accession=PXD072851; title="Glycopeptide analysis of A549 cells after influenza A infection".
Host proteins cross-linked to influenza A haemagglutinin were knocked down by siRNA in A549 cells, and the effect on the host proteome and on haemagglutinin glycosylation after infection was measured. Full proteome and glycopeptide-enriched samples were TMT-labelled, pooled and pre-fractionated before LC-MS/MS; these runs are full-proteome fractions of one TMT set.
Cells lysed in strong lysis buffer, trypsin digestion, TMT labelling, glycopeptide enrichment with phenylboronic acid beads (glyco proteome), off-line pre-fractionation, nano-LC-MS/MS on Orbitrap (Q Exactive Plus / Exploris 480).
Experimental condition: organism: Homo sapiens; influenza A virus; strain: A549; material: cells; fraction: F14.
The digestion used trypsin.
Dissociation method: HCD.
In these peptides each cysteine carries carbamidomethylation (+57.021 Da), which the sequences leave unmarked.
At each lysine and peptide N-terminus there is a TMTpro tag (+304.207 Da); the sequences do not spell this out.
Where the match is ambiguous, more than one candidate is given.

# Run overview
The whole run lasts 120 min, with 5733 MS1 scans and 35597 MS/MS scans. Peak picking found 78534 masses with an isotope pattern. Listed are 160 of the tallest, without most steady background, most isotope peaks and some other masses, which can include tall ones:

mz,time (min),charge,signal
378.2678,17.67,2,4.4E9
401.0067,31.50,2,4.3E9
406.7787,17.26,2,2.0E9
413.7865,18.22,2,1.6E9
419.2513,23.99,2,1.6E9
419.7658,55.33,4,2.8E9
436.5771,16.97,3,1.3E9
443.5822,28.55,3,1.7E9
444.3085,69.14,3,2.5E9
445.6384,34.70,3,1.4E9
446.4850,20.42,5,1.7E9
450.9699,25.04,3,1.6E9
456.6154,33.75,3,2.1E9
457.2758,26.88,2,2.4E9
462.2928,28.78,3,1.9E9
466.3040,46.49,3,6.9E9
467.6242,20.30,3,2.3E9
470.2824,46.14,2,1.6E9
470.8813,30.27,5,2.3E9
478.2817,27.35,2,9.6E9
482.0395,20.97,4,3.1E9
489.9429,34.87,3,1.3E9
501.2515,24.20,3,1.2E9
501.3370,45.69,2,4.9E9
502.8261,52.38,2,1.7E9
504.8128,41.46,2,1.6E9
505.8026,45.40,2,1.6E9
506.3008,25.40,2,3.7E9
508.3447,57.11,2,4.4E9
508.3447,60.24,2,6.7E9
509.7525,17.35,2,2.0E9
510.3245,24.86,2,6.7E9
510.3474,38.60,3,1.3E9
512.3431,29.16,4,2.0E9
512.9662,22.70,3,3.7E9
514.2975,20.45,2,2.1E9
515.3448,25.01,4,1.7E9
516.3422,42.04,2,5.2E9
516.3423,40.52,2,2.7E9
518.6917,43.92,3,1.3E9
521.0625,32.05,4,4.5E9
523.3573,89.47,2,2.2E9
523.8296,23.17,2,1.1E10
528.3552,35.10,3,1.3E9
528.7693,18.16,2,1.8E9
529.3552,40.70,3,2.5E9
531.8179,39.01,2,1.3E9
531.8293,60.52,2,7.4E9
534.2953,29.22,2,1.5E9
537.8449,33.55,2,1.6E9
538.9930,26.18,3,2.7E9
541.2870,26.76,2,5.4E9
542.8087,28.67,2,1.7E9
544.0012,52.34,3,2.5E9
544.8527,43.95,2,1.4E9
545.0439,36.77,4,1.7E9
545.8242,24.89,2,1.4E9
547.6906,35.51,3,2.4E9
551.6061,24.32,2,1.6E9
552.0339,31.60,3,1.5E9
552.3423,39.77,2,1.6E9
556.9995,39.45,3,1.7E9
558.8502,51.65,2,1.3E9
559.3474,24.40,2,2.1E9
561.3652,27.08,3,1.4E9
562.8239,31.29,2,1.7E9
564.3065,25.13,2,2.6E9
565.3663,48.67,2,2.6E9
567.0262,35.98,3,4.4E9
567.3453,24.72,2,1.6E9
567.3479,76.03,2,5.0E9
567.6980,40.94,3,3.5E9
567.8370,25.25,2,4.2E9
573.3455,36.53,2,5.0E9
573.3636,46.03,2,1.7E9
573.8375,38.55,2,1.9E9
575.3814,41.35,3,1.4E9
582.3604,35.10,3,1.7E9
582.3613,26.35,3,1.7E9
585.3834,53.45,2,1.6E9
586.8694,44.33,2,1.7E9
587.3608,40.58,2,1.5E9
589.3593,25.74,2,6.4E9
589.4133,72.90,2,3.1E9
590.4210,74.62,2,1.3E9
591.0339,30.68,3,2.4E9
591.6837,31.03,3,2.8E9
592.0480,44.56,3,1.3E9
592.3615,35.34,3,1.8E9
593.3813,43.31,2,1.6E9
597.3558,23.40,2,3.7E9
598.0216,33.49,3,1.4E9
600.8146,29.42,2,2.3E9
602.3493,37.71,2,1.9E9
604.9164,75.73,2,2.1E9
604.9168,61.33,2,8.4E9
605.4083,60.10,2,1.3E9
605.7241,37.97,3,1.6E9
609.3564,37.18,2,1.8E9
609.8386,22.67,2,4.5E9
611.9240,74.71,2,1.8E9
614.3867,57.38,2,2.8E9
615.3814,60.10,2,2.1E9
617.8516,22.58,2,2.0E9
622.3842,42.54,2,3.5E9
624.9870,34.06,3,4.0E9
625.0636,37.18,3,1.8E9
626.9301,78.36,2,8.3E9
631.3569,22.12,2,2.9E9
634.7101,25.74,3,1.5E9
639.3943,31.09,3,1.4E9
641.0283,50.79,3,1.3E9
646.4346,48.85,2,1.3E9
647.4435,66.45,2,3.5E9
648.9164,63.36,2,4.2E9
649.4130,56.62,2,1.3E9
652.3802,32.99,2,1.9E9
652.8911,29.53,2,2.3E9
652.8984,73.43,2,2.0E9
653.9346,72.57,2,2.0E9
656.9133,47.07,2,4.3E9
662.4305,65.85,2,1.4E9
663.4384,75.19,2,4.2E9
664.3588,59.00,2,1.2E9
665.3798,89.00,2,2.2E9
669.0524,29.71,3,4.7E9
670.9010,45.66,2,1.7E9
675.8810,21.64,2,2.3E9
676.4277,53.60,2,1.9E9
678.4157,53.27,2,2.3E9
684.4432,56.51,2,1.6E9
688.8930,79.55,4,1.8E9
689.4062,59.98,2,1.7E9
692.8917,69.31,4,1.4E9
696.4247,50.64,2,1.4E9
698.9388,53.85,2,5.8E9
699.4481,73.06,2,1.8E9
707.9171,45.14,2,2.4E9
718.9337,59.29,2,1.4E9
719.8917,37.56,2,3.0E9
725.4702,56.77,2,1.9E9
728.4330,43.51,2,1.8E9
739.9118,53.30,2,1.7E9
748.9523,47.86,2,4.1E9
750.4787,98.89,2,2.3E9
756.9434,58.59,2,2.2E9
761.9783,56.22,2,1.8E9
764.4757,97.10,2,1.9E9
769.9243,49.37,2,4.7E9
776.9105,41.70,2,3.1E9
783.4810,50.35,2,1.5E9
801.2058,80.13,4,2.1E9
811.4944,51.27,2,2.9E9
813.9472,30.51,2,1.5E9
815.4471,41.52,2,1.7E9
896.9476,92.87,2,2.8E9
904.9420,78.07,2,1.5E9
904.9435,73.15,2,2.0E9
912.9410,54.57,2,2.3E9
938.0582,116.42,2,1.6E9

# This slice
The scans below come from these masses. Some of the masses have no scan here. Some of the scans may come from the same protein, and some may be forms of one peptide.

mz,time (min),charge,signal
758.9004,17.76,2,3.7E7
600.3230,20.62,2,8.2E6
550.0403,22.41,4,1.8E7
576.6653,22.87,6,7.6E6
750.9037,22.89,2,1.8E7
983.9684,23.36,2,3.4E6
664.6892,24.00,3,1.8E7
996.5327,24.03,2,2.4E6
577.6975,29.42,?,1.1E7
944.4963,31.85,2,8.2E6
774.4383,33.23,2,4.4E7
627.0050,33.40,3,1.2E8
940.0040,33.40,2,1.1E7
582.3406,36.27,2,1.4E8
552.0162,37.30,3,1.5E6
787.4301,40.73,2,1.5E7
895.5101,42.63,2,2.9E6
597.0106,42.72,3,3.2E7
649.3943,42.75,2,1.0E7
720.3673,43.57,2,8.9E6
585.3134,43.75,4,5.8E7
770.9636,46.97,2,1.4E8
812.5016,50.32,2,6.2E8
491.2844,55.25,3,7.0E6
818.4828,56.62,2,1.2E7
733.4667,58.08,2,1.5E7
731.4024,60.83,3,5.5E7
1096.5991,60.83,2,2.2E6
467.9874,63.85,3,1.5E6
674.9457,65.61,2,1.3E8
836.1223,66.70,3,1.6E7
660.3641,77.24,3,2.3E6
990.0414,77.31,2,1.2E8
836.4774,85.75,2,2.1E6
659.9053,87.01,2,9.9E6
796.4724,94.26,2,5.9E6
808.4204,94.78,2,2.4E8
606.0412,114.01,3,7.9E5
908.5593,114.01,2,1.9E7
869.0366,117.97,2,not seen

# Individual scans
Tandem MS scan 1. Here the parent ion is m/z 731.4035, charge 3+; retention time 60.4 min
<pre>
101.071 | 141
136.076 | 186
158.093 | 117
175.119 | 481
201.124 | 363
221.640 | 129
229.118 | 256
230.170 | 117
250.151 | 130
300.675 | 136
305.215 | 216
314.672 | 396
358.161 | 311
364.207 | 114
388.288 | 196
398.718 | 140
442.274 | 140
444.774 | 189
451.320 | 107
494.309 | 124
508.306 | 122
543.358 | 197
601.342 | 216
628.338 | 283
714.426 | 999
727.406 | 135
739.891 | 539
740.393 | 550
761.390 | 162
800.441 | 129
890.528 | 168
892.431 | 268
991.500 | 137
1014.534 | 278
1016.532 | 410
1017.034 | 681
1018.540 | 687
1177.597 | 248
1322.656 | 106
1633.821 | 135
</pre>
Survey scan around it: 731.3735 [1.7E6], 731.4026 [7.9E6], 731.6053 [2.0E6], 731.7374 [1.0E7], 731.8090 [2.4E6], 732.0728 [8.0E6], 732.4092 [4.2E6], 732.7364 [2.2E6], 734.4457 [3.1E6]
Ions assigned: Imm-Q at 101.071 | Imm-Y at 136.076 | y1-17 at 158.093 | y1 at 175.119 | tag ion at 305.215 | b6^2 at 508.306 | b2-17 at 543.358 | y5 at 601.342 | y6 at 714.426 | b11^2 at 739.891 | b11^2 M+1 at 740.393 | b4-17 at 800.441 | y10 at 1014.534 | y11 at 1177.597
Candidate: VRPCVVYGGADIGQQIR
Confidence: 90%
Could also be: none close

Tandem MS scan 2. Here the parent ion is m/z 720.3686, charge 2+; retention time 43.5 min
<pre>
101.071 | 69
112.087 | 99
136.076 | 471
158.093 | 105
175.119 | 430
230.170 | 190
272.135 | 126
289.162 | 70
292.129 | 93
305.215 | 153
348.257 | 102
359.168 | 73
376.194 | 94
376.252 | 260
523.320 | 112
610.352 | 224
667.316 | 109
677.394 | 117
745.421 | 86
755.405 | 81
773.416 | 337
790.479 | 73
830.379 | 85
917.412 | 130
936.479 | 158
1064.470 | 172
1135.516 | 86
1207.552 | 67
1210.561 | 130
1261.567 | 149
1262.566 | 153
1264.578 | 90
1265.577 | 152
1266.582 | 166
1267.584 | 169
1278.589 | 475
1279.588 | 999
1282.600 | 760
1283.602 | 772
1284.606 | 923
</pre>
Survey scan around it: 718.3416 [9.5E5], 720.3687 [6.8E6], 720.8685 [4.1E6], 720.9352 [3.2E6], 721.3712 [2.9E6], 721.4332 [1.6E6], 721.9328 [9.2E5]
Ions assigned: Imm-Q at 101.071 | Imm-R-17 at 112.087 | Imm-Y at 136.076 | y1-17 at 158.093 | y1 at 175.119 | y2-17 at 272.135 | y2 at 289.162 | tag ion at 305.215 | a1 at 348.257 | y3-17 at 359.168 | y3 at 376.194 | b1 at 376.252 | b2 at 523.320 | b3 at 610.352 | y5 at 667.316 | a4 at 745.421 | b4-18 at 755.405 | b4 at 773.416 | y6 at 830.379 | y7 at 917.412 | b5 at 936.479
Candidate: AFSYYQSNR
Confidence: 99%
Could also be: none close

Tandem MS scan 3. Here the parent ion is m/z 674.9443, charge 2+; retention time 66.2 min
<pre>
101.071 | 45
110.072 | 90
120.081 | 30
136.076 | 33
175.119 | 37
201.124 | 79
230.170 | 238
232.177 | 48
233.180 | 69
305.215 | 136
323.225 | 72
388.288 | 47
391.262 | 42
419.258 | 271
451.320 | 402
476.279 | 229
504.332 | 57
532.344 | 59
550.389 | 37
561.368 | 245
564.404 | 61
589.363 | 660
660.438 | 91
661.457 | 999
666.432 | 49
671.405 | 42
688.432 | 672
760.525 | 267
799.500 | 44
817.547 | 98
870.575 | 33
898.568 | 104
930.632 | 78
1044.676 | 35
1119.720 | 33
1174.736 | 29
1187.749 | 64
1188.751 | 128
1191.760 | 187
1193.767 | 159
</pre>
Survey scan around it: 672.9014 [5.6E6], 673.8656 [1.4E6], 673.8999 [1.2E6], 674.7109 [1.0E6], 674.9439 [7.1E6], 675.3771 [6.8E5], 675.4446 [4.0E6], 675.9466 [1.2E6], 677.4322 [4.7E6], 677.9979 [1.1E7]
Ions assigned: tag ion at 305.215 | a1 at 391.262 | b1 at 419.258 | y1 at 451.320 | b2 at 476.279 | a3 at 561.368 | y2 at 564.404 | b3 at 589.363 | a4 at 660.438 | y3 at 661.457 | precursor-17^2 at 666.432 | b4-17 at 671.405 | b4 at 688.432 | y4 at 760.525 | a6 at 870.575 | b6 at 898.568 | y6 at 930.632
Candidate: NGIVPLK
Confidence: 99%
Could also be: none close

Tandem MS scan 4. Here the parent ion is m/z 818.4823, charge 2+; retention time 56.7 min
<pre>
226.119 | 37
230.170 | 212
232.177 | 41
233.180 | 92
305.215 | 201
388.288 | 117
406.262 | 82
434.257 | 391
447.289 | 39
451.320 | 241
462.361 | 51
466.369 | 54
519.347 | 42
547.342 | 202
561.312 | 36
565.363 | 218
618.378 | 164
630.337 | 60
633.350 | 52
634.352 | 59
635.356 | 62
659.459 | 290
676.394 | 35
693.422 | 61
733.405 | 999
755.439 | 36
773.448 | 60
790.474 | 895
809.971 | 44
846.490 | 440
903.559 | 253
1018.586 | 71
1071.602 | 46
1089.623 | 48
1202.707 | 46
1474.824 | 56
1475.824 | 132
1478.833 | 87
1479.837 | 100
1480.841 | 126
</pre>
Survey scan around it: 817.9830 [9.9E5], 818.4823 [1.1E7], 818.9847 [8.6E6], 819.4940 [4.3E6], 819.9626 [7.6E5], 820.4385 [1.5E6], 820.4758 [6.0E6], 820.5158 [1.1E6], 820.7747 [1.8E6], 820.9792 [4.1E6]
Ions assigned: int(PQ) at 226.119 | tag ion at 305.215 | a1 at 406.262 | b1 at 434.257 | y1 at 451.320 | a2 at 519.347 | b2 at 547.342 | y2 at 565.363 | b3 at 618.378 | y3-17 at 676.394 | y3 at 693.422 | b4 at 733.405 | y4-17 at 773.448 | y4 at 790.474 | precursor-17^2 at 809.971 | b5 at 846.490 | y5 at 903.559 | y6 at 1018.586 | b7 at 1071.602 | y7 at 1089.623 | y8 at 1202.707
Candidate: ELADLPQNK
Confidence: 99%
Could also be: none close

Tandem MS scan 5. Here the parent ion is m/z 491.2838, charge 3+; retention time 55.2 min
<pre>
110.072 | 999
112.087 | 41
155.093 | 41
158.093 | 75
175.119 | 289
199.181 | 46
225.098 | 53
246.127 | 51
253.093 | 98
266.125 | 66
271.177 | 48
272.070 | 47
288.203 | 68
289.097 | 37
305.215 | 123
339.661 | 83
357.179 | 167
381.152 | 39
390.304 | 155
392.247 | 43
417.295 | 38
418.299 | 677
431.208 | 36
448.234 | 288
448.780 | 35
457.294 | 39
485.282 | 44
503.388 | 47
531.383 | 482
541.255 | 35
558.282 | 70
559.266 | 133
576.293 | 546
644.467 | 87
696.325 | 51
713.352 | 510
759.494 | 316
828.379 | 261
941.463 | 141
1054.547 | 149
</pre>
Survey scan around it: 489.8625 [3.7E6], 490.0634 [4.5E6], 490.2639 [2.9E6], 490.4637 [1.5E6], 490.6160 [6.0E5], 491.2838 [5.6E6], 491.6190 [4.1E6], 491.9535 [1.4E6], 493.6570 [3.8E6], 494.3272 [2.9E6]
Ions assigned: Imm-H at 110.072 | Imm-R-17 at 112.087 | y1-17 at 158.093 | y1 at 175.119 | int(DH-28) at 225.098 | int(DH) at 253.093 | int(HQ) at 266.125 | y2-17 at 271.177 | y2 at 288.203 | int(QC) at 289.097 | tag ion at 305.215 | y5^2 at 357.179 | int(DHQ) at 381.152 | a1 at 390.304 | b1 at 418.299 | y3-17 at 431.208 | y3 at 448.234 | b5^2 at 448.780 | precursor-18^3 at 485.282 | a2 at 503.388 | b2 at 531.383 | y4-18 at 558.282 | y4-17 at 559.266 | y4 at 576.293 | b3 at 644.467 | y5-17 at 696.325 | y5 at 713.352 | b4 at 759.494 | y6 at 828.379 | y7 at 941.463 | y8 at 1054.547
Candidate: LLLDHQCLR
Confidence: 99%
Could also be: none close

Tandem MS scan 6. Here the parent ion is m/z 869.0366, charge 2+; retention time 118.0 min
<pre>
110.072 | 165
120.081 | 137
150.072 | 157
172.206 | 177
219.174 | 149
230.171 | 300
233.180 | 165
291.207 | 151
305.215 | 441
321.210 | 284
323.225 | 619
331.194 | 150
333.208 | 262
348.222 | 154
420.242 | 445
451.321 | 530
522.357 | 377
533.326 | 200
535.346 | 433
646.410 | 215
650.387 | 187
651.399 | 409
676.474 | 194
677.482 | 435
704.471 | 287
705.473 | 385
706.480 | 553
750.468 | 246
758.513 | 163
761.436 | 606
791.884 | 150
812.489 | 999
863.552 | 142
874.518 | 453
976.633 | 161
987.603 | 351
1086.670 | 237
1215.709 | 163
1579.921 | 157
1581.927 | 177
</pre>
Ions assigned: tag ion at 305.215 | b1 at 420.242 | y1 at 451.321 | y2 at 522.357 | b2 at 533.326 | b3 at 646.410 | y3 at 651.399 | y4 at 750.468 | b4 at 761.436 | y5 at 863.552 | b5 at 874.518 | y6 at 976.633 | b6 at 987.603 | b7 at 1086.670 | b8 at 1215.709
Candidate: DLLDLLVEAK
Confidence: 99%
Could also be: none close

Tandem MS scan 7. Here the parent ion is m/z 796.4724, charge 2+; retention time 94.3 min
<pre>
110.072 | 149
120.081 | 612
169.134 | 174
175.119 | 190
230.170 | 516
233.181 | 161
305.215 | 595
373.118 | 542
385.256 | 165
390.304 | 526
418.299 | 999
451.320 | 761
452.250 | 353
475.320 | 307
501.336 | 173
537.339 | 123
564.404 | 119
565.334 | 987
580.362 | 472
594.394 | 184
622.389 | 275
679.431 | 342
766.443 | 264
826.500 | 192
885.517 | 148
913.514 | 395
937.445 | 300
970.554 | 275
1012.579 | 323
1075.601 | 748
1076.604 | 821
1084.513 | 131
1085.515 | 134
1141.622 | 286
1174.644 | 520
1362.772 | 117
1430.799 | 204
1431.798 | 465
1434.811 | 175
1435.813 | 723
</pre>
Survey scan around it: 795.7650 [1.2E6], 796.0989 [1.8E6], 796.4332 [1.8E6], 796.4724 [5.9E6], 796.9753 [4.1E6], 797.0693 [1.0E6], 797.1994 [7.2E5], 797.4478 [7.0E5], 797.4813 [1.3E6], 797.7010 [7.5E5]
Ions assigned: Imm-F at 120.081 | tag ion at 305.215 | a1 at 390.304 | b1 at 418.299 | y1 at 451.320 | b2 at 475.320 | y2 at 580.362 | a3 at 594.394 | b3 at 622.389 | y3 at 679.431 | b5 at 766.443 | y4 at 826.500 | a6 at 885.517 | b6 at 913.514 | y6 at 970.554 | b7 at 1012.579 | b8 at 1141.622 | y8 at 1174.644
Candidate: IGFGSFVEK
Confidence: 75%
Could also be: LGFGSFVEK, probability 20%
Leucine and isoleucine cannot be told apart here.
Probable co-eluting peptide: M[Oxidation]IPCDFLIPVQTQHPIR (3+), giving y1 at 175.119 | y3 at 385.256 | b2 at 565.334 | b5 at 937.445 | y9 at 1075.601 | b6 at 1084.513

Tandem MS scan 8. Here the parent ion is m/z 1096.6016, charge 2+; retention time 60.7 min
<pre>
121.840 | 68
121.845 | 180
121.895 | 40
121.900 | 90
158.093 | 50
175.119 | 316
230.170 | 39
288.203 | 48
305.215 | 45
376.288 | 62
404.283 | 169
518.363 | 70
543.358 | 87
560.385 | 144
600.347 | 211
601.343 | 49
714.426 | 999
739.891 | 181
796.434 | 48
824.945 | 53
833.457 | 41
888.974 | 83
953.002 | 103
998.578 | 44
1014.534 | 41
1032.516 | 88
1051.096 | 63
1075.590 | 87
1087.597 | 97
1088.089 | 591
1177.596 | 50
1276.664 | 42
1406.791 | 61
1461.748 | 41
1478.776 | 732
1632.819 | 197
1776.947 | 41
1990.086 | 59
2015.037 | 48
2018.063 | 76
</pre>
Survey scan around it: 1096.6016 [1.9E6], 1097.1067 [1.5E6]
Same neutral mass as scan 1, in a different charge state and at about the same time. Recurring here: that scan's b11^2, y1, y5, y6, y10 and y11.
Ions assigned: y1-17 at 158.093 | y1 at 175.119 | y2 at 288.203 | tag ion at 305.215 | a1 at 376.288 | b1 at 404.283 | b2-17 at 543.358 | b2 at 560.385 | y5 at 601.343 | y6 at 714.426 | b11^2 at 739.891 | b12^2 at 796.434 | b13^2 at 824.945 | b14^2 at 888.974 | b15^2 at 953.002 | b6-17 at 998.578 | y10 at 1014.534 | precursor-18^2 at 1087.597 | precursor-17^2 at 1088.089 | y11 at 1177.596 | y12 at 1276.664 | b11-17 at 1461.748 | b11 at 1478.776 | y15 at 1632.819 | b14 at 1776.947
Candidate: VRPCVVYGGADIGQQIR
Confidence: 99%
Could also be: none close

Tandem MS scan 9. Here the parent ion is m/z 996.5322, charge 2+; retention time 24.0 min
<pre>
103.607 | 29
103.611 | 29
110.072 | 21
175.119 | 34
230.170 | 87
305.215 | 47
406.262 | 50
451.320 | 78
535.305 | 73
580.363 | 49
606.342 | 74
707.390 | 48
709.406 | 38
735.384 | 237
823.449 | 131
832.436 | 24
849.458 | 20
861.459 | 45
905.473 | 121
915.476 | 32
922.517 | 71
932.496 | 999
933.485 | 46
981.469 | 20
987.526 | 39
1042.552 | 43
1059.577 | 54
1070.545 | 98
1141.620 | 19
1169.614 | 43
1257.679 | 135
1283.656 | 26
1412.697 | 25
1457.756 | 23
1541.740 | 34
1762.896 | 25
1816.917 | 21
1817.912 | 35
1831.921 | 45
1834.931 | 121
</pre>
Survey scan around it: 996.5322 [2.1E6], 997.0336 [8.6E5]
Ions assigned: Imm-H at 110.072 | tag ion at 305.215 | b1 at 406.262 | y1 at 451.320 | b2 at 535.305 | y2 at 580.363 | b3 at 606.342 | a4 at 707.390 | y3 at 709.406 | b4 at 735.384 | y4 at 823.449 | b5 at 832.436 | b6-18 at 915.476 | y5 at 922.517 | b6 at 933.485 | precursor-18^2 at 987.526 | y6-17 at 1042.552 | y6 at 1059.577 | b7 at 1070.545 | a8 at 1141.620 | b8 at 1169.614 | y8 at 1257.679 | b9 at 1283.656 | b10 at 1412.697 | y10 at 1457.756 | b11 at 1541.740
Candidate: TEAEPTHVNEEK
Confidence: 99%
Could also be: none close

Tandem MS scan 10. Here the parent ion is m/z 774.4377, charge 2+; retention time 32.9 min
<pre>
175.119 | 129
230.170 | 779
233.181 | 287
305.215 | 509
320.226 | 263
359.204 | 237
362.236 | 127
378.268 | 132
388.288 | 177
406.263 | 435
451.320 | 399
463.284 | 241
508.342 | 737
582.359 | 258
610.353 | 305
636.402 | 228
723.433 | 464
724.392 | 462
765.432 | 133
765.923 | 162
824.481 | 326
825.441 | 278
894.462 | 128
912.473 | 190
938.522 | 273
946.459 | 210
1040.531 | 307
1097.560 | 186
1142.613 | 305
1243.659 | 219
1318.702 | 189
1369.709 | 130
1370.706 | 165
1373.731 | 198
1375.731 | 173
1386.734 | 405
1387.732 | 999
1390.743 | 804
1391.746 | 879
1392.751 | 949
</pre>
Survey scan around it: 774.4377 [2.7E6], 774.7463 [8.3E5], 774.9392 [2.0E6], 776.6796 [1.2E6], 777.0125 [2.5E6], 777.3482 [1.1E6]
Ions assigned: tag ion at 305.215 | a1 at 378.268 | b1 at 406.263 | y1 at 451.320 | b2 at 463.284 | y2 at 508.342 | a3 at 582.359 | b3 at 610.353 | y3 at 636.402 | y4 at 723.433 | b4 at 724.392 | precursor-18^2 at 765.432 | precursor-17^2 at 765.923 | y5 at 824.481 | b5 at 825.441 | b6-18 at 894.462 | b6 at 912.473 | y6 at 938.522 | b7 at 1040.531 | b8 at 1097.560 | y8 at 1142.613
Candidate: TGFNTSQGK
Confidence: 99%
Could also be: none close

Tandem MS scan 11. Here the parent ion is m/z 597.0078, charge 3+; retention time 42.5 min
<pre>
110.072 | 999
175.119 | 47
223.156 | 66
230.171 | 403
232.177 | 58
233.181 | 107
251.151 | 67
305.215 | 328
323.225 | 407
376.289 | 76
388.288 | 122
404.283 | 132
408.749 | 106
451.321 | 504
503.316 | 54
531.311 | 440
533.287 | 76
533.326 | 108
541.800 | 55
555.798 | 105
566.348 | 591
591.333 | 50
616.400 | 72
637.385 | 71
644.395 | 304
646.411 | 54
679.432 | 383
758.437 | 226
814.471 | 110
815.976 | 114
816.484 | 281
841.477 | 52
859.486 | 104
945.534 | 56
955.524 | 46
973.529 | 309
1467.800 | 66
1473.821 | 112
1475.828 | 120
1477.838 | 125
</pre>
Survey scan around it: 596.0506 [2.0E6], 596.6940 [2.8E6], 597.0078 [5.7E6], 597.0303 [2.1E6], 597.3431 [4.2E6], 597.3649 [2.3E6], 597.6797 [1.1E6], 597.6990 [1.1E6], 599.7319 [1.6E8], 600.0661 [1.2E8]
Ions assigned: Imm-H at 110.072 | int(HL-28) at 223.156 | int(HL) at 251.151 | tag ion at 305.215 | y4^2 at 408.749 | y1 at 451.321 | a2 at 503.316 | b2 at 531.311 | b7^2 at 555.798 | y2 at 566.348 | precursor-17^3 at 591.333 | a3 at 616.400 | b3 at 644.395 | y3 at 679.432 | b4 at 758.437 | y4 at 816.484 | b5-18 at 841.477 | b5 at 859.486 | a6 at 945.534 | b6-18 at 955.524 | b6 at 973.529
Candidate: PEINTNHLDK
Confidence: 99%
Could also be: none close

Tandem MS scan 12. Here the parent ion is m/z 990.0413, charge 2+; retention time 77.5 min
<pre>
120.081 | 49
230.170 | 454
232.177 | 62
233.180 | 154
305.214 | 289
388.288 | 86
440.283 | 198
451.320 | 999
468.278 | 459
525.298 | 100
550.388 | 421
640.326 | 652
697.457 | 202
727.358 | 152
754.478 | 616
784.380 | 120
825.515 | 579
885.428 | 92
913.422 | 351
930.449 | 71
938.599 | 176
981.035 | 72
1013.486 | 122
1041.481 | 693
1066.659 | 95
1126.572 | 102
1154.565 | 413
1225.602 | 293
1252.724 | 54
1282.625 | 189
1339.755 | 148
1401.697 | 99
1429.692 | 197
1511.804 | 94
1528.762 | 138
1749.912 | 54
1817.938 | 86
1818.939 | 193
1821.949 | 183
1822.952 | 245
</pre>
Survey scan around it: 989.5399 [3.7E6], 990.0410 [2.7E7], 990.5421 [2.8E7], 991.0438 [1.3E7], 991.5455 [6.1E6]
Ions assigned: Imm-F at 120.081 | tag ion at 305.214 | a1 at 440.283 | y1 at 451.320 | b1 at 468.278 | b2 at 525.298 | y2 at 550.388 | b3 at 640.326 | y3 at 697.457 | b4 at 727.358 | y4 at 754.478 | b5 at 784.380 | y5 at 825.515 | a6 at 885.428 | b6 at 913.422 | y6 at 938.599 | precursor-18^2 at 981.035 | a7 at 1013.486 | b7 at 1041.481 | y7 at 1066.659 | a8 at 1126.572 | b8 at 1154.565 | b9 at 1225.602 | y9 at 1252.724 | b10 at 1282.625 | y10 at 1339.755 | a11 at 1401.697 | b11 at 1429.692 | y12 at 1511.804 | b12 at 1528.762
Candidate: YGDSGEQIAGFVK
Confidence: 99%
Could also be: none close

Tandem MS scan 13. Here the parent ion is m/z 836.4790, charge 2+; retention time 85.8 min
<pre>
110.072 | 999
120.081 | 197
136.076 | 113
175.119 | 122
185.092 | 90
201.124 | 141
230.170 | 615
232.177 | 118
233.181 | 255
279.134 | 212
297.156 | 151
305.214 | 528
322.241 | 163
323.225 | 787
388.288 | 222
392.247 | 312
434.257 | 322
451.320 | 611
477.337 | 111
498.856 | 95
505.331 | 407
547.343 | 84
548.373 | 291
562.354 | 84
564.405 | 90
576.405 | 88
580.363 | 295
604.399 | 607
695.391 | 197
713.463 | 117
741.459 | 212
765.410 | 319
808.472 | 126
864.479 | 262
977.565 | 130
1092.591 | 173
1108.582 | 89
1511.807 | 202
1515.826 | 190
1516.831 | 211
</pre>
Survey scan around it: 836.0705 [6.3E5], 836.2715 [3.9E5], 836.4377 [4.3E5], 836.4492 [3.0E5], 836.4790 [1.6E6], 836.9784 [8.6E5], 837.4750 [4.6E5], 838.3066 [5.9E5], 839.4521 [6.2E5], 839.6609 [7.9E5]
Ions assigned: tag ion at 305.214 | b1 at 434.257 | y1 at 451.320 | b2 at 547.343 | y2-18 at 562.354 | y2 at 580.363 | y3 at 695.391 | b3 at 765.410 | y4 at 808.472 | b4 at 864.479 | b5 at 977.565 | b6 at 1092.591 | y6-17 at 1108.582
Candidate: ELW[Dioxidation]VIDEK
Confidence: 90%
Could also be: none close

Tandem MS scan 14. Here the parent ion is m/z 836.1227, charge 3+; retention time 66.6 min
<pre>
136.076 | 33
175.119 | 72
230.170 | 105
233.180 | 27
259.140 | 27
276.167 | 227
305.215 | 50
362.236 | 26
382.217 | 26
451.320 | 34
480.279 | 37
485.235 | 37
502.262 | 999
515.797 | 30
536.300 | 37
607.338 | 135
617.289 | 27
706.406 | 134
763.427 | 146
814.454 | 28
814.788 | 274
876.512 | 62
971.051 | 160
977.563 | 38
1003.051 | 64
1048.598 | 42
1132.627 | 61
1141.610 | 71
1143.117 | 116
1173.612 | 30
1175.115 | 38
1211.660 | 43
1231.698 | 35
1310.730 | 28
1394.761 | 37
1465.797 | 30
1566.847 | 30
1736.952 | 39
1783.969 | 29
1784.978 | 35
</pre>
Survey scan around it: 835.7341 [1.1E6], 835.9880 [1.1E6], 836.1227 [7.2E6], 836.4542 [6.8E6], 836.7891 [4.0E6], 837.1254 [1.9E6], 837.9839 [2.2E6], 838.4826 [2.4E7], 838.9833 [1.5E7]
Ions assigned: Imm-Y at 136.076 | y1 at 175.119 | y2-17 at 259.140 | y2 at 276.167 | tag ion at 305.215 | b1 at 362.236 | y4-17 at 485.235 | y4 at 502.262 | b3 at 536.300 | b4 at 607.338 | y5 at 617.289 | b5 at 706.406 | b6 at 763.427 | precursor-64^3 at 814.788 | b7 at 876.512 | b8 at 977.563 | b14^2 at 1003.051 | b9 at 1048.598 | y7-64 at 1132.627 | b10 at 1211.660 | y8-64 at 1231.698 | b11 at 1310.730 | y9-64 at 1394.761 | y10-64 at 1465.797 | y11-64 at 1566.847 | y13-64 at 1736.952
Candidate: GSSAVGLTAYVM[Oxidation]KDPETR
Confidence: 99%
Could also be: none close

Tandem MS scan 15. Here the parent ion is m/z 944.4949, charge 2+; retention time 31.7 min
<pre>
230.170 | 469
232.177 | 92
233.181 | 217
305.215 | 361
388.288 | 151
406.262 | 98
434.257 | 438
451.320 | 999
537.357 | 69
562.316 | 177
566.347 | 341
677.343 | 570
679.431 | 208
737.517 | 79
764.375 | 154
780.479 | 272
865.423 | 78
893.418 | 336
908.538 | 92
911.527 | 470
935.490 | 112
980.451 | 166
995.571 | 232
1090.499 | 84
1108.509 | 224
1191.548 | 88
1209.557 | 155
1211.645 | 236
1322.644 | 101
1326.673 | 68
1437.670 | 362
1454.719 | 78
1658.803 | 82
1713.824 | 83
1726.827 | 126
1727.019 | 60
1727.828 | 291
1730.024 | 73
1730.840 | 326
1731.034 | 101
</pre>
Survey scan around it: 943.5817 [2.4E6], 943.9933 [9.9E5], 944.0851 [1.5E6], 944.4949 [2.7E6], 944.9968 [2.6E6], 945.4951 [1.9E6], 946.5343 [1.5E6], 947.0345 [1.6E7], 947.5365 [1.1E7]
Ions assigned: tag ion at 305.215 | a1 at 406.262 | b1 at 434.257 | y1 at 451.320 | b2 at 562.316 | y2 at 566.347 | b3 at 677.343 | y3 at 679.431 | b4 at 764.375 | y4 at 780.479 | a5 at 865.423 | b5 at 893.418 | y5 at 908.538 | precursor-18^2 at 935.490 | b6 at 980.451 | y6 at 995.571 | b7-18 at 1090.499 | b7 at 1108.509 | b8-18 at 1191.548 | b8 at 1209.557 | y8 at 1211.645 | b9 at 1322.644 | y9 at 1326.673 | b10 at 1437.670 | y10 at 1454.719
Candidate: EQDSESQTLDK
Confidence: 99%
Could also be: none close

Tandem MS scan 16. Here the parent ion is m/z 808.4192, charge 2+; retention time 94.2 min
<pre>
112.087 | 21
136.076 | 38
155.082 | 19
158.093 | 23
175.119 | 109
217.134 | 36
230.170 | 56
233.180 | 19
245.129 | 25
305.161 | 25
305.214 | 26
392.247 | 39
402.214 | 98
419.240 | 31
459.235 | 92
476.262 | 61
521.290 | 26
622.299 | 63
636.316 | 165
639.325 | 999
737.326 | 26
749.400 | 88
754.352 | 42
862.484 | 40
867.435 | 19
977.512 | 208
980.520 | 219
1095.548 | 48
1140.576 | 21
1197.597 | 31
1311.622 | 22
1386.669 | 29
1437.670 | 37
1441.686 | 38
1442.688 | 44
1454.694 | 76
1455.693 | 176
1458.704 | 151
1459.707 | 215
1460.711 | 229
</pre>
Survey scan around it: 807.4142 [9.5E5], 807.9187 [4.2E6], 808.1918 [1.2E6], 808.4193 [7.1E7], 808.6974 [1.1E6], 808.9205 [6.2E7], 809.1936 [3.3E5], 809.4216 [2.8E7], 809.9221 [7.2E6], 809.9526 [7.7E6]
Ions assigned: Imm-R-17 at 112.087 | Imm-Y at 136.076 | int(GP) at 155.082 | y1-17 at 158.093 | y1 at 175.119 | int(PF-28) at 217.134 | int(PF) at 245.129 | y2-17 at 305.161 | tag ion at 305.214 | b1 at 392.247 | y3-17 at 402.214 | y3 at 419.240 | y4-17 at 459.235 | y4 at 476.262 | b2 at 521.290 | y5-17 at 622.299 | b3 at 636.316 | y5 at 639.325 | y6-17 at 737.326 | b4 at 749.400 | y6 at 754.352 | b5 at 862.484 | y7 at 867.435 | b6 at 977.512 | y8 at 980.520 | y9 at 1095.548 | b7 at 1140.576 | b8 at 1197.597
Candidate: SEDLLDYGPFR
Confidence: 99%
Could also be: none close

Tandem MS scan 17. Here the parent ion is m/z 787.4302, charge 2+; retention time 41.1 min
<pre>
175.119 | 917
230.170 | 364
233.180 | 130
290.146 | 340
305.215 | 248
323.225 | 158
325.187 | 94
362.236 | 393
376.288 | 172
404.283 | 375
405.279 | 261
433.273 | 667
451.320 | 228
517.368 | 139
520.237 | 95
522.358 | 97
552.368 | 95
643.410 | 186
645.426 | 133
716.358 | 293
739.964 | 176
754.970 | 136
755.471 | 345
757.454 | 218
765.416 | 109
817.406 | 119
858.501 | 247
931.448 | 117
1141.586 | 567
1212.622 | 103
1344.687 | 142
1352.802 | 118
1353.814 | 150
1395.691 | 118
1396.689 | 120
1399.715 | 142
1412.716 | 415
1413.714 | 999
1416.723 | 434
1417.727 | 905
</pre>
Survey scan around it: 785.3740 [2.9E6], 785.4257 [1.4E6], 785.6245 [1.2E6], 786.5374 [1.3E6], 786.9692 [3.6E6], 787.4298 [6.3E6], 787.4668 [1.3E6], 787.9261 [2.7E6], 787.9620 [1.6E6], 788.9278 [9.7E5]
Ions assigned: y1 at 175.119 | y2 at 290.146 | tag ion at 305.215 | int(PLN) at 325.187 | b1 at 362.236 | a2 at 405.279 | b2 at 433.273 | y4 at 520.237 | b4 at 643.410 | y6 at 716.358 | b5 at 757.454 | y7 at 817.406 | b6 at 858.501 | y8 at 931.448 | y10 at 1141.586 | y11 at 1212.622
Candidate: GAPLNTPVTEDR
Confidence: 99%
Could also be: none close

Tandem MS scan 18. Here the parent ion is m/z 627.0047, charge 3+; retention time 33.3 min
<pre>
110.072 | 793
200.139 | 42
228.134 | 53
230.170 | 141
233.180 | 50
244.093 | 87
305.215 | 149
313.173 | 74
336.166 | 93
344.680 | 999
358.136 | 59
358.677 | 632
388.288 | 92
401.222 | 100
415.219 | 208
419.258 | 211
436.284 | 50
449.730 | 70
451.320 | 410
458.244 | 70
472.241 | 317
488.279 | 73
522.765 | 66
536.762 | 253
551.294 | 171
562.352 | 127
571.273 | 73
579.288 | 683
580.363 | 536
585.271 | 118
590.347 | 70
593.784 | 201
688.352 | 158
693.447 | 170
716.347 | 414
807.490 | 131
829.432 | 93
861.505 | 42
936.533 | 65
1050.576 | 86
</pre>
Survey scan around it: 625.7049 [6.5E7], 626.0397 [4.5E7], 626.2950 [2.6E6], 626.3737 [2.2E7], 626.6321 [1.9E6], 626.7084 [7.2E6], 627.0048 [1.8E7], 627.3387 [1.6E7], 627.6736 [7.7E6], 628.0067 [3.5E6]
Ions assigned: Imm-H at 110.072 | int(LN-28) at 200.139 | int(LN) at 228.134 | int(NE) at 244.093 | tag ion at 305.215 | int(NEN) at 358.136 | b3^2 at 358.677 | b4^2 at 415.219 | b1 at 419.258 | y1 at 451.320 | b5^2 at 472.241 | b6^2 at 536.762 | a2 at 551.294 | y2-18 at 562.352 | b2 at 579.288 | y2 at 580.363 | b7-17^2 at 585.271 | b7^2 at 593.784 | a3 at 688.352 | y3 at 693.447 | b3 at 716.347 | y4 at 807.490 | b4 at 829.432 | y5 at 936.533 | y6 at 1050.576
Candidate: NCHLNENIEK
Confidence: 99%
Could also be: none close

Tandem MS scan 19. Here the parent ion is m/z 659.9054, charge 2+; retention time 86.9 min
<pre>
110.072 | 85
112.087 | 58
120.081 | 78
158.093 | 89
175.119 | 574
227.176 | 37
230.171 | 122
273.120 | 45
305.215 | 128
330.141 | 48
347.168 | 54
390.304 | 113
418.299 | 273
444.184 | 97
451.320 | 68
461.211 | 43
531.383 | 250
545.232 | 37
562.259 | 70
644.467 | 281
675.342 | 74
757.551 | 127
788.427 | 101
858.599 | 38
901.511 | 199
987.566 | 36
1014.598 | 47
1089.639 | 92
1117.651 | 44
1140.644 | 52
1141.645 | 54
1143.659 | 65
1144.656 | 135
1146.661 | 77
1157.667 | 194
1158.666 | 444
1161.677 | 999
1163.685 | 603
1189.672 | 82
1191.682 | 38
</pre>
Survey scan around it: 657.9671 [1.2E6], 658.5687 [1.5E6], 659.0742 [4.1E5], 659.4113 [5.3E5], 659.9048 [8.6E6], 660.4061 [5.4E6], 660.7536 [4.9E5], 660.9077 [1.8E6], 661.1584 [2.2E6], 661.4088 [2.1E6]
Ions assigned: Imm-R-17 at 112.087 | y1-17 at 158.093 | y1 at 175.119 | int(LL) at 227.176 | y2-17 at 273.120 | tag ion at 305.215 | y3-17 at 330.141 | y3 at 347.168 | a1 at 390.304 | b1 at 418.299 | y4-17 at 444.184 | y4 at 461.211 | b2 at 531.383 | y5-17 at 545.232 | y5 at 562.259 | b3 at 644.467 | y6 at 675.342 | b4 at 757.551 | y7 at 788.427 | b5 at 858.599 | y8 at 901.511
Candidate: LLLLTNGDR
Confidence: 99%
Could also be: none close

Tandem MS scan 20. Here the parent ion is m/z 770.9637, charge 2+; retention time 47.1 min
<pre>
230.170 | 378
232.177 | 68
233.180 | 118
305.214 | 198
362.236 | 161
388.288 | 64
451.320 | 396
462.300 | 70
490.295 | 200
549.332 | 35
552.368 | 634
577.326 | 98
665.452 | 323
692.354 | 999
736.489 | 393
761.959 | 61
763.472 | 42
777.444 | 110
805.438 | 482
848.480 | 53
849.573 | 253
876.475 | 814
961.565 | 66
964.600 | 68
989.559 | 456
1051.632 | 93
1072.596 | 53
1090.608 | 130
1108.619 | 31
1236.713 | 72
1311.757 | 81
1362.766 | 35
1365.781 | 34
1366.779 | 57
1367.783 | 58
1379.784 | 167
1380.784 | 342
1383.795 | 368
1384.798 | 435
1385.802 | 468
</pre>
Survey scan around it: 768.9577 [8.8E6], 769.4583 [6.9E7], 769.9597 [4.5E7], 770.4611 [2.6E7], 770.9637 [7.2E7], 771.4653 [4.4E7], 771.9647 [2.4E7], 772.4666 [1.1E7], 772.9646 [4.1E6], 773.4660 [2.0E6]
Ions assigned: tag ion at 305.214 | b1 at 362.236 | y1 at 451.320 | a2 at 462.300 | b2 at 490.295 | a3 at 549.332 | y2 at 552.368 | b3 at 577.326 | y3 at 665.452 | b4 at 692.354 | y4 at 736.489 | precursor-18^2 at 761.959 | a5 at 777.444 | b5 at 805.438 | a6 at 848.480 | y5 at 849.573 | b6 at 876.475 | a7 at 961.565 | y6 at 964.600 | b7 at 989.559 | y7 at 1051.632 | b8-18 at 1072.596 | b8 at 1090.608
Candidate: GQSDIAITK
Confidence: 99%
Could also be: none close

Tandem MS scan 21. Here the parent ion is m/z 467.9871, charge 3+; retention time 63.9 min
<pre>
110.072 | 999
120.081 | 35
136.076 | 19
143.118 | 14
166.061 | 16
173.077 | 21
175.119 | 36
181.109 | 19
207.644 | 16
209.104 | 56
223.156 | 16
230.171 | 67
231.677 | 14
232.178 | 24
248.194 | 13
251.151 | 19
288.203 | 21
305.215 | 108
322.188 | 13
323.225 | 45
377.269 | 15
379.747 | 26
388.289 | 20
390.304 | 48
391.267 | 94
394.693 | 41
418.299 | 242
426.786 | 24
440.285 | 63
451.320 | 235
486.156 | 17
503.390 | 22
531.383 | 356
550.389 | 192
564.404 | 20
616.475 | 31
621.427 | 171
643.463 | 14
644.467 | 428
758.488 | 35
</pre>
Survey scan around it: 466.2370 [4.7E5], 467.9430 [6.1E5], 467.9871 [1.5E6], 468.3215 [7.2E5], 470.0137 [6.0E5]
Ions assigned: Imm-H at 110.072 | int(HA-28) at 181.109 | int(HA) at 209.104 | int(LH-28) at 223.156 | int(LH) at 251.151 | tag ion at 305.215 | int(LHA) at 322.188 | y4^2 at 379.747 | a1 at 390.304 | b4^2 at 391.267 | b1 at 418.299 | b5^2 at 426.786 | y1 at 451.320 | a2 at 503.390 | b2 at 531.383 | y2 at 550.389 | a3 at 616.475 | y3 at 621.427 | b3 at 644.467 | y4 at 758.488
Candidate: LILHAVK
Confidence: 99%
Could also be: none close

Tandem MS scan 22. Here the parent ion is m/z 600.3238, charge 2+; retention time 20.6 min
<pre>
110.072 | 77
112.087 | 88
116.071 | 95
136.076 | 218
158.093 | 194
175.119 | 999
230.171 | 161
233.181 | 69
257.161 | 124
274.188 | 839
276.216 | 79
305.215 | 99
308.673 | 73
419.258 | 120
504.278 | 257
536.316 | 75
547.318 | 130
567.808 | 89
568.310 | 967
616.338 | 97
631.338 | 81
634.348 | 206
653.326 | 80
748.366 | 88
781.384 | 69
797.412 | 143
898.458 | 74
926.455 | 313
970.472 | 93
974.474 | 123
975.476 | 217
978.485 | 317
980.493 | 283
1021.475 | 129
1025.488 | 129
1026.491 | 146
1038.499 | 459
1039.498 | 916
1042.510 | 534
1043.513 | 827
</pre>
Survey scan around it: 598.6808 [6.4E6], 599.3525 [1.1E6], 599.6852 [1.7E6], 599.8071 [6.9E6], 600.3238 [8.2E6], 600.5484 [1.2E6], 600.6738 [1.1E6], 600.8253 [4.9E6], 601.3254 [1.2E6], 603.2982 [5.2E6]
Ions assigned: Imm-R-17 at 112.087 | Imm-Y at 136.076 | y1-17 at 158.093 | y1 at 175.119 | y2-17 at 257.161 | y2 at 274.188 | tag ion at 305.215 | b1 at 419.258 | b2 at 547.318 | b3-18 at 616.338 | b3 at 634.348 | y5 at 653.326 | y6 at 781.384 | b4 at 797.412 | a5 at 898.458 | b5 at 926.455
Candidate: NQSYEVR
Confidence: 99%
Could also be: none close

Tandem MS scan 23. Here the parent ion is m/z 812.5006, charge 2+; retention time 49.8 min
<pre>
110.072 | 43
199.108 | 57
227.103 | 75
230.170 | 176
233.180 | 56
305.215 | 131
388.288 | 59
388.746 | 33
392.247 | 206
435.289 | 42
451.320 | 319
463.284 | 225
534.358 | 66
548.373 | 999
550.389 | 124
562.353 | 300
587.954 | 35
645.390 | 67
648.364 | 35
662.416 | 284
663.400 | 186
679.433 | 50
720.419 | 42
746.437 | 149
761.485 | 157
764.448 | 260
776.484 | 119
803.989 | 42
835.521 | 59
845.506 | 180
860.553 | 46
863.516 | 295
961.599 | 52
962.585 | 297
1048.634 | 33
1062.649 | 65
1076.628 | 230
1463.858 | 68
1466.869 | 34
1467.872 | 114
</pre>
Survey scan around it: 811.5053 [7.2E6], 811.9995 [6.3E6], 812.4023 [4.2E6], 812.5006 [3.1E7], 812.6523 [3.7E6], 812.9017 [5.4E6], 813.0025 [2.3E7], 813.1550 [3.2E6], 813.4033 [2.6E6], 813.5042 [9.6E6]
Ions assigned: tag ion at 305.215 | b1 at 392.247 | a2 at 435.289 | y1 at 451.320 | b2 at 463.284 | a3 at 534.358 | y2 at 548.373 | b3 at 562.353 | b4-18 at 645.390 | y3 at 662.416 | b4 at 663.400 | b5-18 at 746.437 | y4 at 761.485 | b5 at 764.448 | precursor-17^2 at 803.989 | a6 at 835.521 | b6-18 at 845.506 | y5 at 860.553 | b6 at 863.516 | y6 at 961.599 | b7 at 962.585 | a8 at 1048.634 | y7 at 1062.649 | b8 at 1076.628
Candidate: SAVTTVVNPK
Confidence: 99%
Could also be: none close

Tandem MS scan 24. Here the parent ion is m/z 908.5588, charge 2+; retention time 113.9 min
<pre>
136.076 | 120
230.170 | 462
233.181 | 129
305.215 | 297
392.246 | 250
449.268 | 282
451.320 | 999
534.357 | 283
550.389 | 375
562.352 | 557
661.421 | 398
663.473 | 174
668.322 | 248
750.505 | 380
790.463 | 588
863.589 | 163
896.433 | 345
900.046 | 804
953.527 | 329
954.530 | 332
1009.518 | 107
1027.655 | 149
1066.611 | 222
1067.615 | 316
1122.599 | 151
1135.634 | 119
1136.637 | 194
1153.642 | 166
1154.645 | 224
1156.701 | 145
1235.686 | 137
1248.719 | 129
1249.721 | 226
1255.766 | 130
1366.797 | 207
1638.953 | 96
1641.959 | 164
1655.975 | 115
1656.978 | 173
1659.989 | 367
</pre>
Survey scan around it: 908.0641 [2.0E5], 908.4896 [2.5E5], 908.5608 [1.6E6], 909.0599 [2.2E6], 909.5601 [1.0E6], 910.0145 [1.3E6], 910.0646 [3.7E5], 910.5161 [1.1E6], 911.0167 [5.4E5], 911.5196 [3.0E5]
Ions assigned: Imm-Y at 136.076 | tag ion at 305.215 | b1 at 392.246 | b2 at 449.268 | y1 at 451.320 | a3 at 534.357 | y2 at 550.389 | b3 at 562.352 | b4 at 661.421 | y3 at 663.473 | y4 at 750.505 | b5 at 790.463 | y5 at 863.589 | precursor-17^2 at 900.046 | b6 at 953.527 | b6 M+1 at 954.530 | b7 at 1066.611 | b8-18 at 1135.634 | b8 at 1153.642 | b8 M+1 at 1154.645 | b9-18 at 1248.719
Candidate: SGIVEYLSLVK
Confidence: 99%
Could also be: none close

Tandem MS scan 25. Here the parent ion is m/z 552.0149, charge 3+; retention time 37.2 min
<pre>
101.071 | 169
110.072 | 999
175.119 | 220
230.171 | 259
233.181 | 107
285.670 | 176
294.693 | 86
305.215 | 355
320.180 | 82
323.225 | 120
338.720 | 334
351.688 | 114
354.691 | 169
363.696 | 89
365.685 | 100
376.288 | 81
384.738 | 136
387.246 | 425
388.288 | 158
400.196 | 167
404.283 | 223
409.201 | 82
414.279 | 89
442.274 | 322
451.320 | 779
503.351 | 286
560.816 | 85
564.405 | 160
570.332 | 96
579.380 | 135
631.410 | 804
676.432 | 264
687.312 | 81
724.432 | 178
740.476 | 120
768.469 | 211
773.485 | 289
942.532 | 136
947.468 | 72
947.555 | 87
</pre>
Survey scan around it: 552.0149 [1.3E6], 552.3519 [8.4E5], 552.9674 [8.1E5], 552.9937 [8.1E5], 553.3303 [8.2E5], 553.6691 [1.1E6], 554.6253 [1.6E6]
Ions assigned: Imm-Q at 101.071 | Imm-H at 110.072 | tag ion at 305.215 | y3^2 at 338.720 | a1 at 376.288 | b4^2 at 384.738 | y4^2 at 387.246 | b1 at 404.283 | y1 at 451.320 | b2 at 503.351 | y2 at 579.380 | b3 at 631.410 | y3 at 676.432 | a4 at 740.476 | b4 at 768.469 | y4 at 773.485
Candidate: VVQHIPPQK
Confidence: 99%
Could also be: none close

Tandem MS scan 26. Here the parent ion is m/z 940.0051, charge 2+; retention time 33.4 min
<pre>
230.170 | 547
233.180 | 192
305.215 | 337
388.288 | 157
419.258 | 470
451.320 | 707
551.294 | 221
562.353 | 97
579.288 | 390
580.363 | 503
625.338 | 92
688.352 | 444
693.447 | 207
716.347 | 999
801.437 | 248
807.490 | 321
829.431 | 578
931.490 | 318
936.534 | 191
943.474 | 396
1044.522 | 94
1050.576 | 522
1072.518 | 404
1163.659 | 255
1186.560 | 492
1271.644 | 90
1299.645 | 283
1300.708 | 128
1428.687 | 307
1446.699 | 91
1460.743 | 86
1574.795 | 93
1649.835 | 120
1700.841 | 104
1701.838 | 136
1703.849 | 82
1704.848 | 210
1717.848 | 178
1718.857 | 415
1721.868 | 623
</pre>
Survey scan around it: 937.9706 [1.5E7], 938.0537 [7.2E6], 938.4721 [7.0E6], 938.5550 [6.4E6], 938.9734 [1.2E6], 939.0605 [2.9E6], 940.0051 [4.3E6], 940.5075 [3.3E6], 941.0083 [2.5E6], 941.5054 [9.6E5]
The same neutral mass as scan 18, in a different charge state and at about the same time. Shared peaks include scan 18's b3, b4, y1, y2, y3, y4, y5 and y6.
Ions assigned: tag ion at 305.215 | b1 at 419.258 | y1 at 451.320 | a2 at 551.294 | y2-18 at 562.353 | b2 at 579.288 | y2 at 580.363 | a3 at 688.352 | y3 at 693.447 | b3 at 716.347 | a4 at 801.437 | y4 at 807.490 | b4 at 829.431 | precursor-17^2 at 931.490 | y5 at 936.534 | b5 at 943.474 | a6 at 1044.522 | y6 at 1050.576 | b6 at 1072.518 | y7 at 1163.659 | b7 at 1186.560 | a8 at 1271.644 | b8 at 1299.645 | y8 at 1300.708 | b9 at 1428.687 | y9 at 1460.743
Candidate: NCHLNENIEK
Confidence: 99%
Could also be: none close

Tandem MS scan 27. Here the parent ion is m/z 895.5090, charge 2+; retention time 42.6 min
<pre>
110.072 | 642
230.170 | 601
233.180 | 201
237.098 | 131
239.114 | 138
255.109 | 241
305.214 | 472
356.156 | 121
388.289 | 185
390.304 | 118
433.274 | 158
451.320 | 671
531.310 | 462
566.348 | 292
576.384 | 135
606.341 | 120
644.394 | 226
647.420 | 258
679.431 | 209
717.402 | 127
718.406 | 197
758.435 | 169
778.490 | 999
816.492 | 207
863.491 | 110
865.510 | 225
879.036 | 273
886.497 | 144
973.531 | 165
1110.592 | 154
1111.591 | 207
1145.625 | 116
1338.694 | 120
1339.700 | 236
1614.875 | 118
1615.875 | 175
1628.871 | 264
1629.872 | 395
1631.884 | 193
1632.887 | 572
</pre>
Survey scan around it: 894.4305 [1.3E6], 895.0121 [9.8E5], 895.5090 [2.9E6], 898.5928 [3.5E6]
Ions assigned: Imm-H at 110.072 | tag ion at 305.214 | y1 at 451.320 | b2 at 531.310 | y2 at 566.348 | b3 at 644.394 | y3 at 679.431 | b4 at 758.435 | y4 at 816.492 | precursor-17^2 at 886.497 | b6 at 973.531 | b7 at 1110.592 | b7 M+1 at 1111.591 | y7 at 1145.625 | b9 at 1338.694 | b9 M+1 at 1339.700
Candidate: PEINTNHLDK picked at isotope +1
Confidence: 99%
Could also be: none close

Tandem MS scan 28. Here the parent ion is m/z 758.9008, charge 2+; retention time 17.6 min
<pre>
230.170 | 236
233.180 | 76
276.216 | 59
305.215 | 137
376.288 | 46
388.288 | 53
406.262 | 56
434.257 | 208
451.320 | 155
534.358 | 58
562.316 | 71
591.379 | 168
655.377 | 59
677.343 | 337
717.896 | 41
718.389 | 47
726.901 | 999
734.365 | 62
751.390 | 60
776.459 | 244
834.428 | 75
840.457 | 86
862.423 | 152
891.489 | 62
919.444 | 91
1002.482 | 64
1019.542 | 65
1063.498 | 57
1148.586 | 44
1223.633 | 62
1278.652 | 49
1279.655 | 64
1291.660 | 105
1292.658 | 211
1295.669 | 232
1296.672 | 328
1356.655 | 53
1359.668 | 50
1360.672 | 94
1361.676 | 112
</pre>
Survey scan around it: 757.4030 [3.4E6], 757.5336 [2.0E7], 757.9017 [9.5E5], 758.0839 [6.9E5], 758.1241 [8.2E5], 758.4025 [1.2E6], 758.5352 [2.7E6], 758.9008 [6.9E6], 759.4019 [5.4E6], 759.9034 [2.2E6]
Ions assigned: tag ion at 305.215 | a1 at 406.262 | b1 at 434.257 | y1 at 451.320 | y2-64 at 534.358 | b2 at 562.316 | y3-64 at 591.379 | y3 at 655.377 | b3 at 677.343 | precursor-64^2 at 726.901 | b4 at 734.365 | y5-64 at 776.459 | a5 at 834.428 | y5 at 840.457 | b5 at 862.423 | y6-64 at 891.489 | b6 at 919.444 | b7-64 at 1002.482 | y7-64 at 1019.542
Candidate: EQDGQGM[Oxidation]K
Confidence: 99%
Could also be: none close

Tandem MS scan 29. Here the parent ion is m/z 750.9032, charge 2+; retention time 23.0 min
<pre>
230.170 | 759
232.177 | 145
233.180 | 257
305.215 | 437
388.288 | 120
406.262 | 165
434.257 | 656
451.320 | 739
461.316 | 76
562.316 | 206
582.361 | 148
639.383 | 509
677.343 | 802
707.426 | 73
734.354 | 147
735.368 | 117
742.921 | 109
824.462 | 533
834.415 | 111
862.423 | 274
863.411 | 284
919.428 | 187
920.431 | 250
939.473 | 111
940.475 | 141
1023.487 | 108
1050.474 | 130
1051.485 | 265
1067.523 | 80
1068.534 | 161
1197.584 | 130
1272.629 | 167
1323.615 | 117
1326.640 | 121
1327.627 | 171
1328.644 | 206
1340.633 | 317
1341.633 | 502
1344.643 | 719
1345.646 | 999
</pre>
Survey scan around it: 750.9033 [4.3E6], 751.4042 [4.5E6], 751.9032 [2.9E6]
Compared with scan 28, this peptide measures about 16.00 Da lighter. Shared peaks include scan 28's b1, b2, b3, b5 and y1. Shifted by that mass: that scan's y3 to 639.383, y5 to 824.462.
Ions assigned: tag ion at 305.215 | a1 at 406.262 | b1 at 434.257 | y1 at 451.320 | b2 at 562.316 | y2 at 582.361 | y3 at 639.383 | b3 at 677.343 | y5 at 824.462 | b5 at 862.423
Candidate: EQDGQGMK
Confidence: 99%
Could also be: none close

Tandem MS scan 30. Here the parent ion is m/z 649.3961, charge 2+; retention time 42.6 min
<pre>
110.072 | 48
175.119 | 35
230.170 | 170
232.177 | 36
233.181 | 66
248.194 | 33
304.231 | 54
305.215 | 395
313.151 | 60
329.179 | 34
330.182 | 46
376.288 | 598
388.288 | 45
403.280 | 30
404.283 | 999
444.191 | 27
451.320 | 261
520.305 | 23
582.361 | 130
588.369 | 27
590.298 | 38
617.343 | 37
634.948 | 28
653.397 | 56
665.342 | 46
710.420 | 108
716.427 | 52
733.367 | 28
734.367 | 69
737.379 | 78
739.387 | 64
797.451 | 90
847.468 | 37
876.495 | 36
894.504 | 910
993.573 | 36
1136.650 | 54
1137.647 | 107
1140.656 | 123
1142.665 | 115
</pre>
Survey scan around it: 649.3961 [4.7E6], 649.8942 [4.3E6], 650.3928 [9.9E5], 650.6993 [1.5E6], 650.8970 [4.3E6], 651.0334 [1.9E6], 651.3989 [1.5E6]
Ions assigned: tag ion at 305.215 | int(PSGA) at 313.151 | a1 at 376.288 | b1 at 404.283 | int(PSGAM) at 444.191 | y1 at 451.320 | y2 at 582.361 | b3 at 588.369 | y3 at 653.397 | y4 at 710.420 | b5 at 716.427 | y5 at 797.451 | b6 at 847.468 | y6-18 at 876.495 | y6 at 894.504
Candidate: VPSGAMK
Confidence: 99%
Could also be: none close

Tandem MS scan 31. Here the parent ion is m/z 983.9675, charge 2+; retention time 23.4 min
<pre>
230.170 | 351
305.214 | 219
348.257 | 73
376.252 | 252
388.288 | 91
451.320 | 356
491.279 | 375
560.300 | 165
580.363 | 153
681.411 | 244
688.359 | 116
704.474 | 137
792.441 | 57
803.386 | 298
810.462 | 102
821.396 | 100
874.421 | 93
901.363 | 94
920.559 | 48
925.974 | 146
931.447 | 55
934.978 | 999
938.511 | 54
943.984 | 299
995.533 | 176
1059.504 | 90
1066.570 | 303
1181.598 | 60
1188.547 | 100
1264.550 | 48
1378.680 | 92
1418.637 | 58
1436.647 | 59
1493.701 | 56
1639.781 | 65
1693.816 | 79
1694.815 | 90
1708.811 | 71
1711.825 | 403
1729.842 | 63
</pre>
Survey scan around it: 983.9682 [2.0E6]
Ions assigned: tag ion at 305.214 | a1 at 348.257 | b1 at 376.252 | y1 at 451.320 | b2 at 491.279 | b3-98 at 560.300 | y2 at 580.363 | y3 at 681.411 | b4-98 at 688.359 | y4-18 at 792.441 | b5-98 at 803.386 | b6-98 at 874.421 | b5 at 901.363 | b7-98 at 931.447 | precursor-98^2 at 934.978 | y5 at 938.511 | y6 at 995.533 | b8-98 at 1059.504 | y7 at 1066.570 | y8 at 1181.598 | b9-98 at 1188.547 | y10-98 at 1378.680 | b11-98 at 1418.637 | y11-98 at 1493.701
Candidate: ADS[Phospho]QDAGQETEK
Confidence: 99%
Could also be: none close

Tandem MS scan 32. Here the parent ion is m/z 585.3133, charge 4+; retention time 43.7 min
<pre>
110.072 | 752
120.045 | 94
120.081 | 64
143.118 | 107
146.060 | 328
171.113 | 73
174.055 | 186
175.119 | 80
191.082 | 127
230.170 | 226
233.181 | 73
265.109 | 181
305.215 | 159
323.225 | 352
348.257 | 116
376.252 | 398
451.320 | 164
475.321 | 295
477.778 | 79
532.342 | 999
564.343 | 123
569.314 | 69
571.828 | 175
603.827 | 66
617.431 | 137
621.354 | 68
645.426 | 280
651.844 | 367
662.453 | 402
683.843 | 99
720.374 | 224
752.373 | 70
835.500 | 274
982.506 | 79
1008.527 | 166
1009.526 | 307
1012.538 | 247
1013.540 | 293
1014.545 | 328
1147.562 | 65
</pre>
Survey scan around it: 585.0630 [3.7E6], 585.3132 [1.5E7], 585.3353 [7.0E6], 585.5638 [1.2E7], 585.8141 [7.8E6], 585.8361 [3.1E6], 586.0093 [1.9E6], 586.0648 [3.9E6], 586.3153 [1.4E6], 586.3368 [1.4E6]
Ions assigned: none made
Candidate: no reliable match

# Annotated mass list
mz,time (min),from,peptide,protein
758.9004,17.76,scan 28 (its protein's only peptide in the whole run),EQDGQGM[Oxidation]K,UNC93B1 (rests on one peptide)
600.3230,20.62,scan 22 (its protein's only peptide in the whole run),NQSYEVR,DDX60L (rests on one peptide)
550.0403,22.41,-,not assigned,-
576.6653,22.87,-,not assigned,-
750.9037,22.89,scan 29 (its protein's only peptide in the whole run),EQDGQGMK,UNC93B1 (rests on one peptide)
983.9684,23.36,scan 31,ADS[Phospho]QDAGQETEK,AKAP12
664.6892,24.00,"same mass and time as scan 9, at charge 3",TEAEPTHVNEEK,AKAP12
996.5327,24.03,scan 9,TEAEPTHVNEEK,AKAP12
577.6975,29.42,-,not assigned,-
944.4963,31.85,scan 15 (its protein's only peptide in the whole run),EQDSESQTLDK,CASP8 (rests on one peptide)
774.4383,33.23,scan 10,TGFNTSQGK,ATP13A1
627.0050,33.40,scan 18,NCHLNENIEK,IDI1 (or a close relative)
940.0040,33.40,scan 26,NCHLNENIEK,IDI1 (or a close relative)
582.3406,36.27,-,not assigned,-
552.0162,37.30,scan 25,VVQHIPPQK,ATP13A1
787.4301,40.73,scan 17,GAPLNTPVTEDR,ETFDH
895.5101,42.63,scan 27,PEINTNHLDK picked at isotope +1,IDI1
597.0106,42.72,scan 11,PEINTNHLDK,IDI1
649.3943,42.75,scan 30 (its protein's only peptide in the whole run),VPSGAMK,MAZ (rests on one peptide)
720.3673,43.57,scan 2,AFSYYQSNR,ATP13A1
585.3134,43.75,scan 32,not assigned,-
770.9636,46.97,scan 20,GQSDIAITK,MCM4
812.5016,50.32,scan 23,SAVTTVVNPK,ITGB1
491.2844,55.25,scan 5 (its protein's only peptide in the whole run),LLLDHQCLR,HERPUD1 (rests on one peptide)
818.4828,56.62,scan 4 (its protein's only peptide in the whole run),ELADLPQNK,CDKN2AIP (rests on one peptide)
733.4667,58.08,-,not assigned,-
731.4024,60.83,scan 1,VRPCVVYGGADIGQQIR,DDX3X (or a close relative)
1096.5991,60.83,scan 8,VRPCVVYGGADIGQQIR,DDX3X (or a close relative)
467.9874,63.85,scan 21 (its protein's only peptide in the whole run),LILHAVK,OBSL1 (rests on one peptide)
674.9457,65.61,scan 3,NGIVPLK,NANP
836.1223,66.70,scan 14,GSSAVGLTAYVM[Oxidation]KDPETR,MCM4
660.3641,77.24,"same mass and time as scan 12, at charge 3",YGDSGEQIAGFVK,CTSA
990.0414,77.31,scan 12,YGDSGEQIAGFVK,CTSA
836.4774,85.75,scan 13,ELW[Dioxidation]VIDEK,ETFDH
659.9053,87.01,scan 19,LLLLTNGDR,NANP
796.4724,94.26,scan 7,IGFGSFVEK (I or L uncertain),ITGB1 (or a close relative)
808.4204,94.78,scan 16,SEDLLDYGPFR,RPN1
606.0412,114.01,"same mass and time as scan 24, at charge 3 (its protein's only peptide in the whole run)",SGIVEYLSLVK,PRIM1 (rests on one peptide)
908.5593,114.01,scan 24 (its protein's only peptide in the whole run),SGIVEYLSLVK,PRIM1 (rests on one peptide)
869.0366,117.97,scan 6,DLLDLLVEAK,DDX3X (or a close relative)

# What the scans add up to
- Scans 1, 6 and 8: 2 peptides of ATP-dependent RNA helicase DDX3X (DDX3X, O00571). These scans cover residues 295-311 and 555-564 of its 662 residues. Each could also come from a close relative.
- Scans 2, 10 and 25: 3 peptides of Endoplasmic reticulum transmembrane helix translocase (ATP13A1, Q9HD20). These scans cover residues 199-207, 390-398 and 417-425 of its 1204 residues.
- Scans 3 and 19: 2 peptides of N-acylneuraminate-9-phosphatase (NANP, Q8TBE9). These scans cover residues 127-135 and 212-218 of its 248 residues.
- Scans 7 and 23: 2 peptides of Integrin beta-1 (ITGB1, P05556). These scans cover residues 182-190 and 785-794 of its 798 residues. 1 of the peptides could also come from a close relative.
- Scans 9 and 31: 2 peptides of A-kinase anchor protein 12 (AKAP12, Q02952). These scans cover residues 1346-1357 and 1585-1596 of its 1782 residues.
- Scans 11, 18, 26 and 27: 2 peptides of Isopentenyl-diphosphate Delta-isomerase 1 (IDI1, Q13907). These scans cover residues 2-11 and 38-47 of its 227 residues. 1 of the peptides could also come from a close relative.
- Scans 13 and 17: 2 peptides of Electron transfer flavoprotein-ubiquinone oxidoreductase, mitochondrial (ETFDH, Q16134). These scans cover residues 135-146 and 277-284 of its 617 residues.
- Scans 14 and 20: 2 peptides of DNA replication licensing factor MCM4 (MCM4, P33991). These scans cover residues 537-554 and 829-837 of its 863 residues.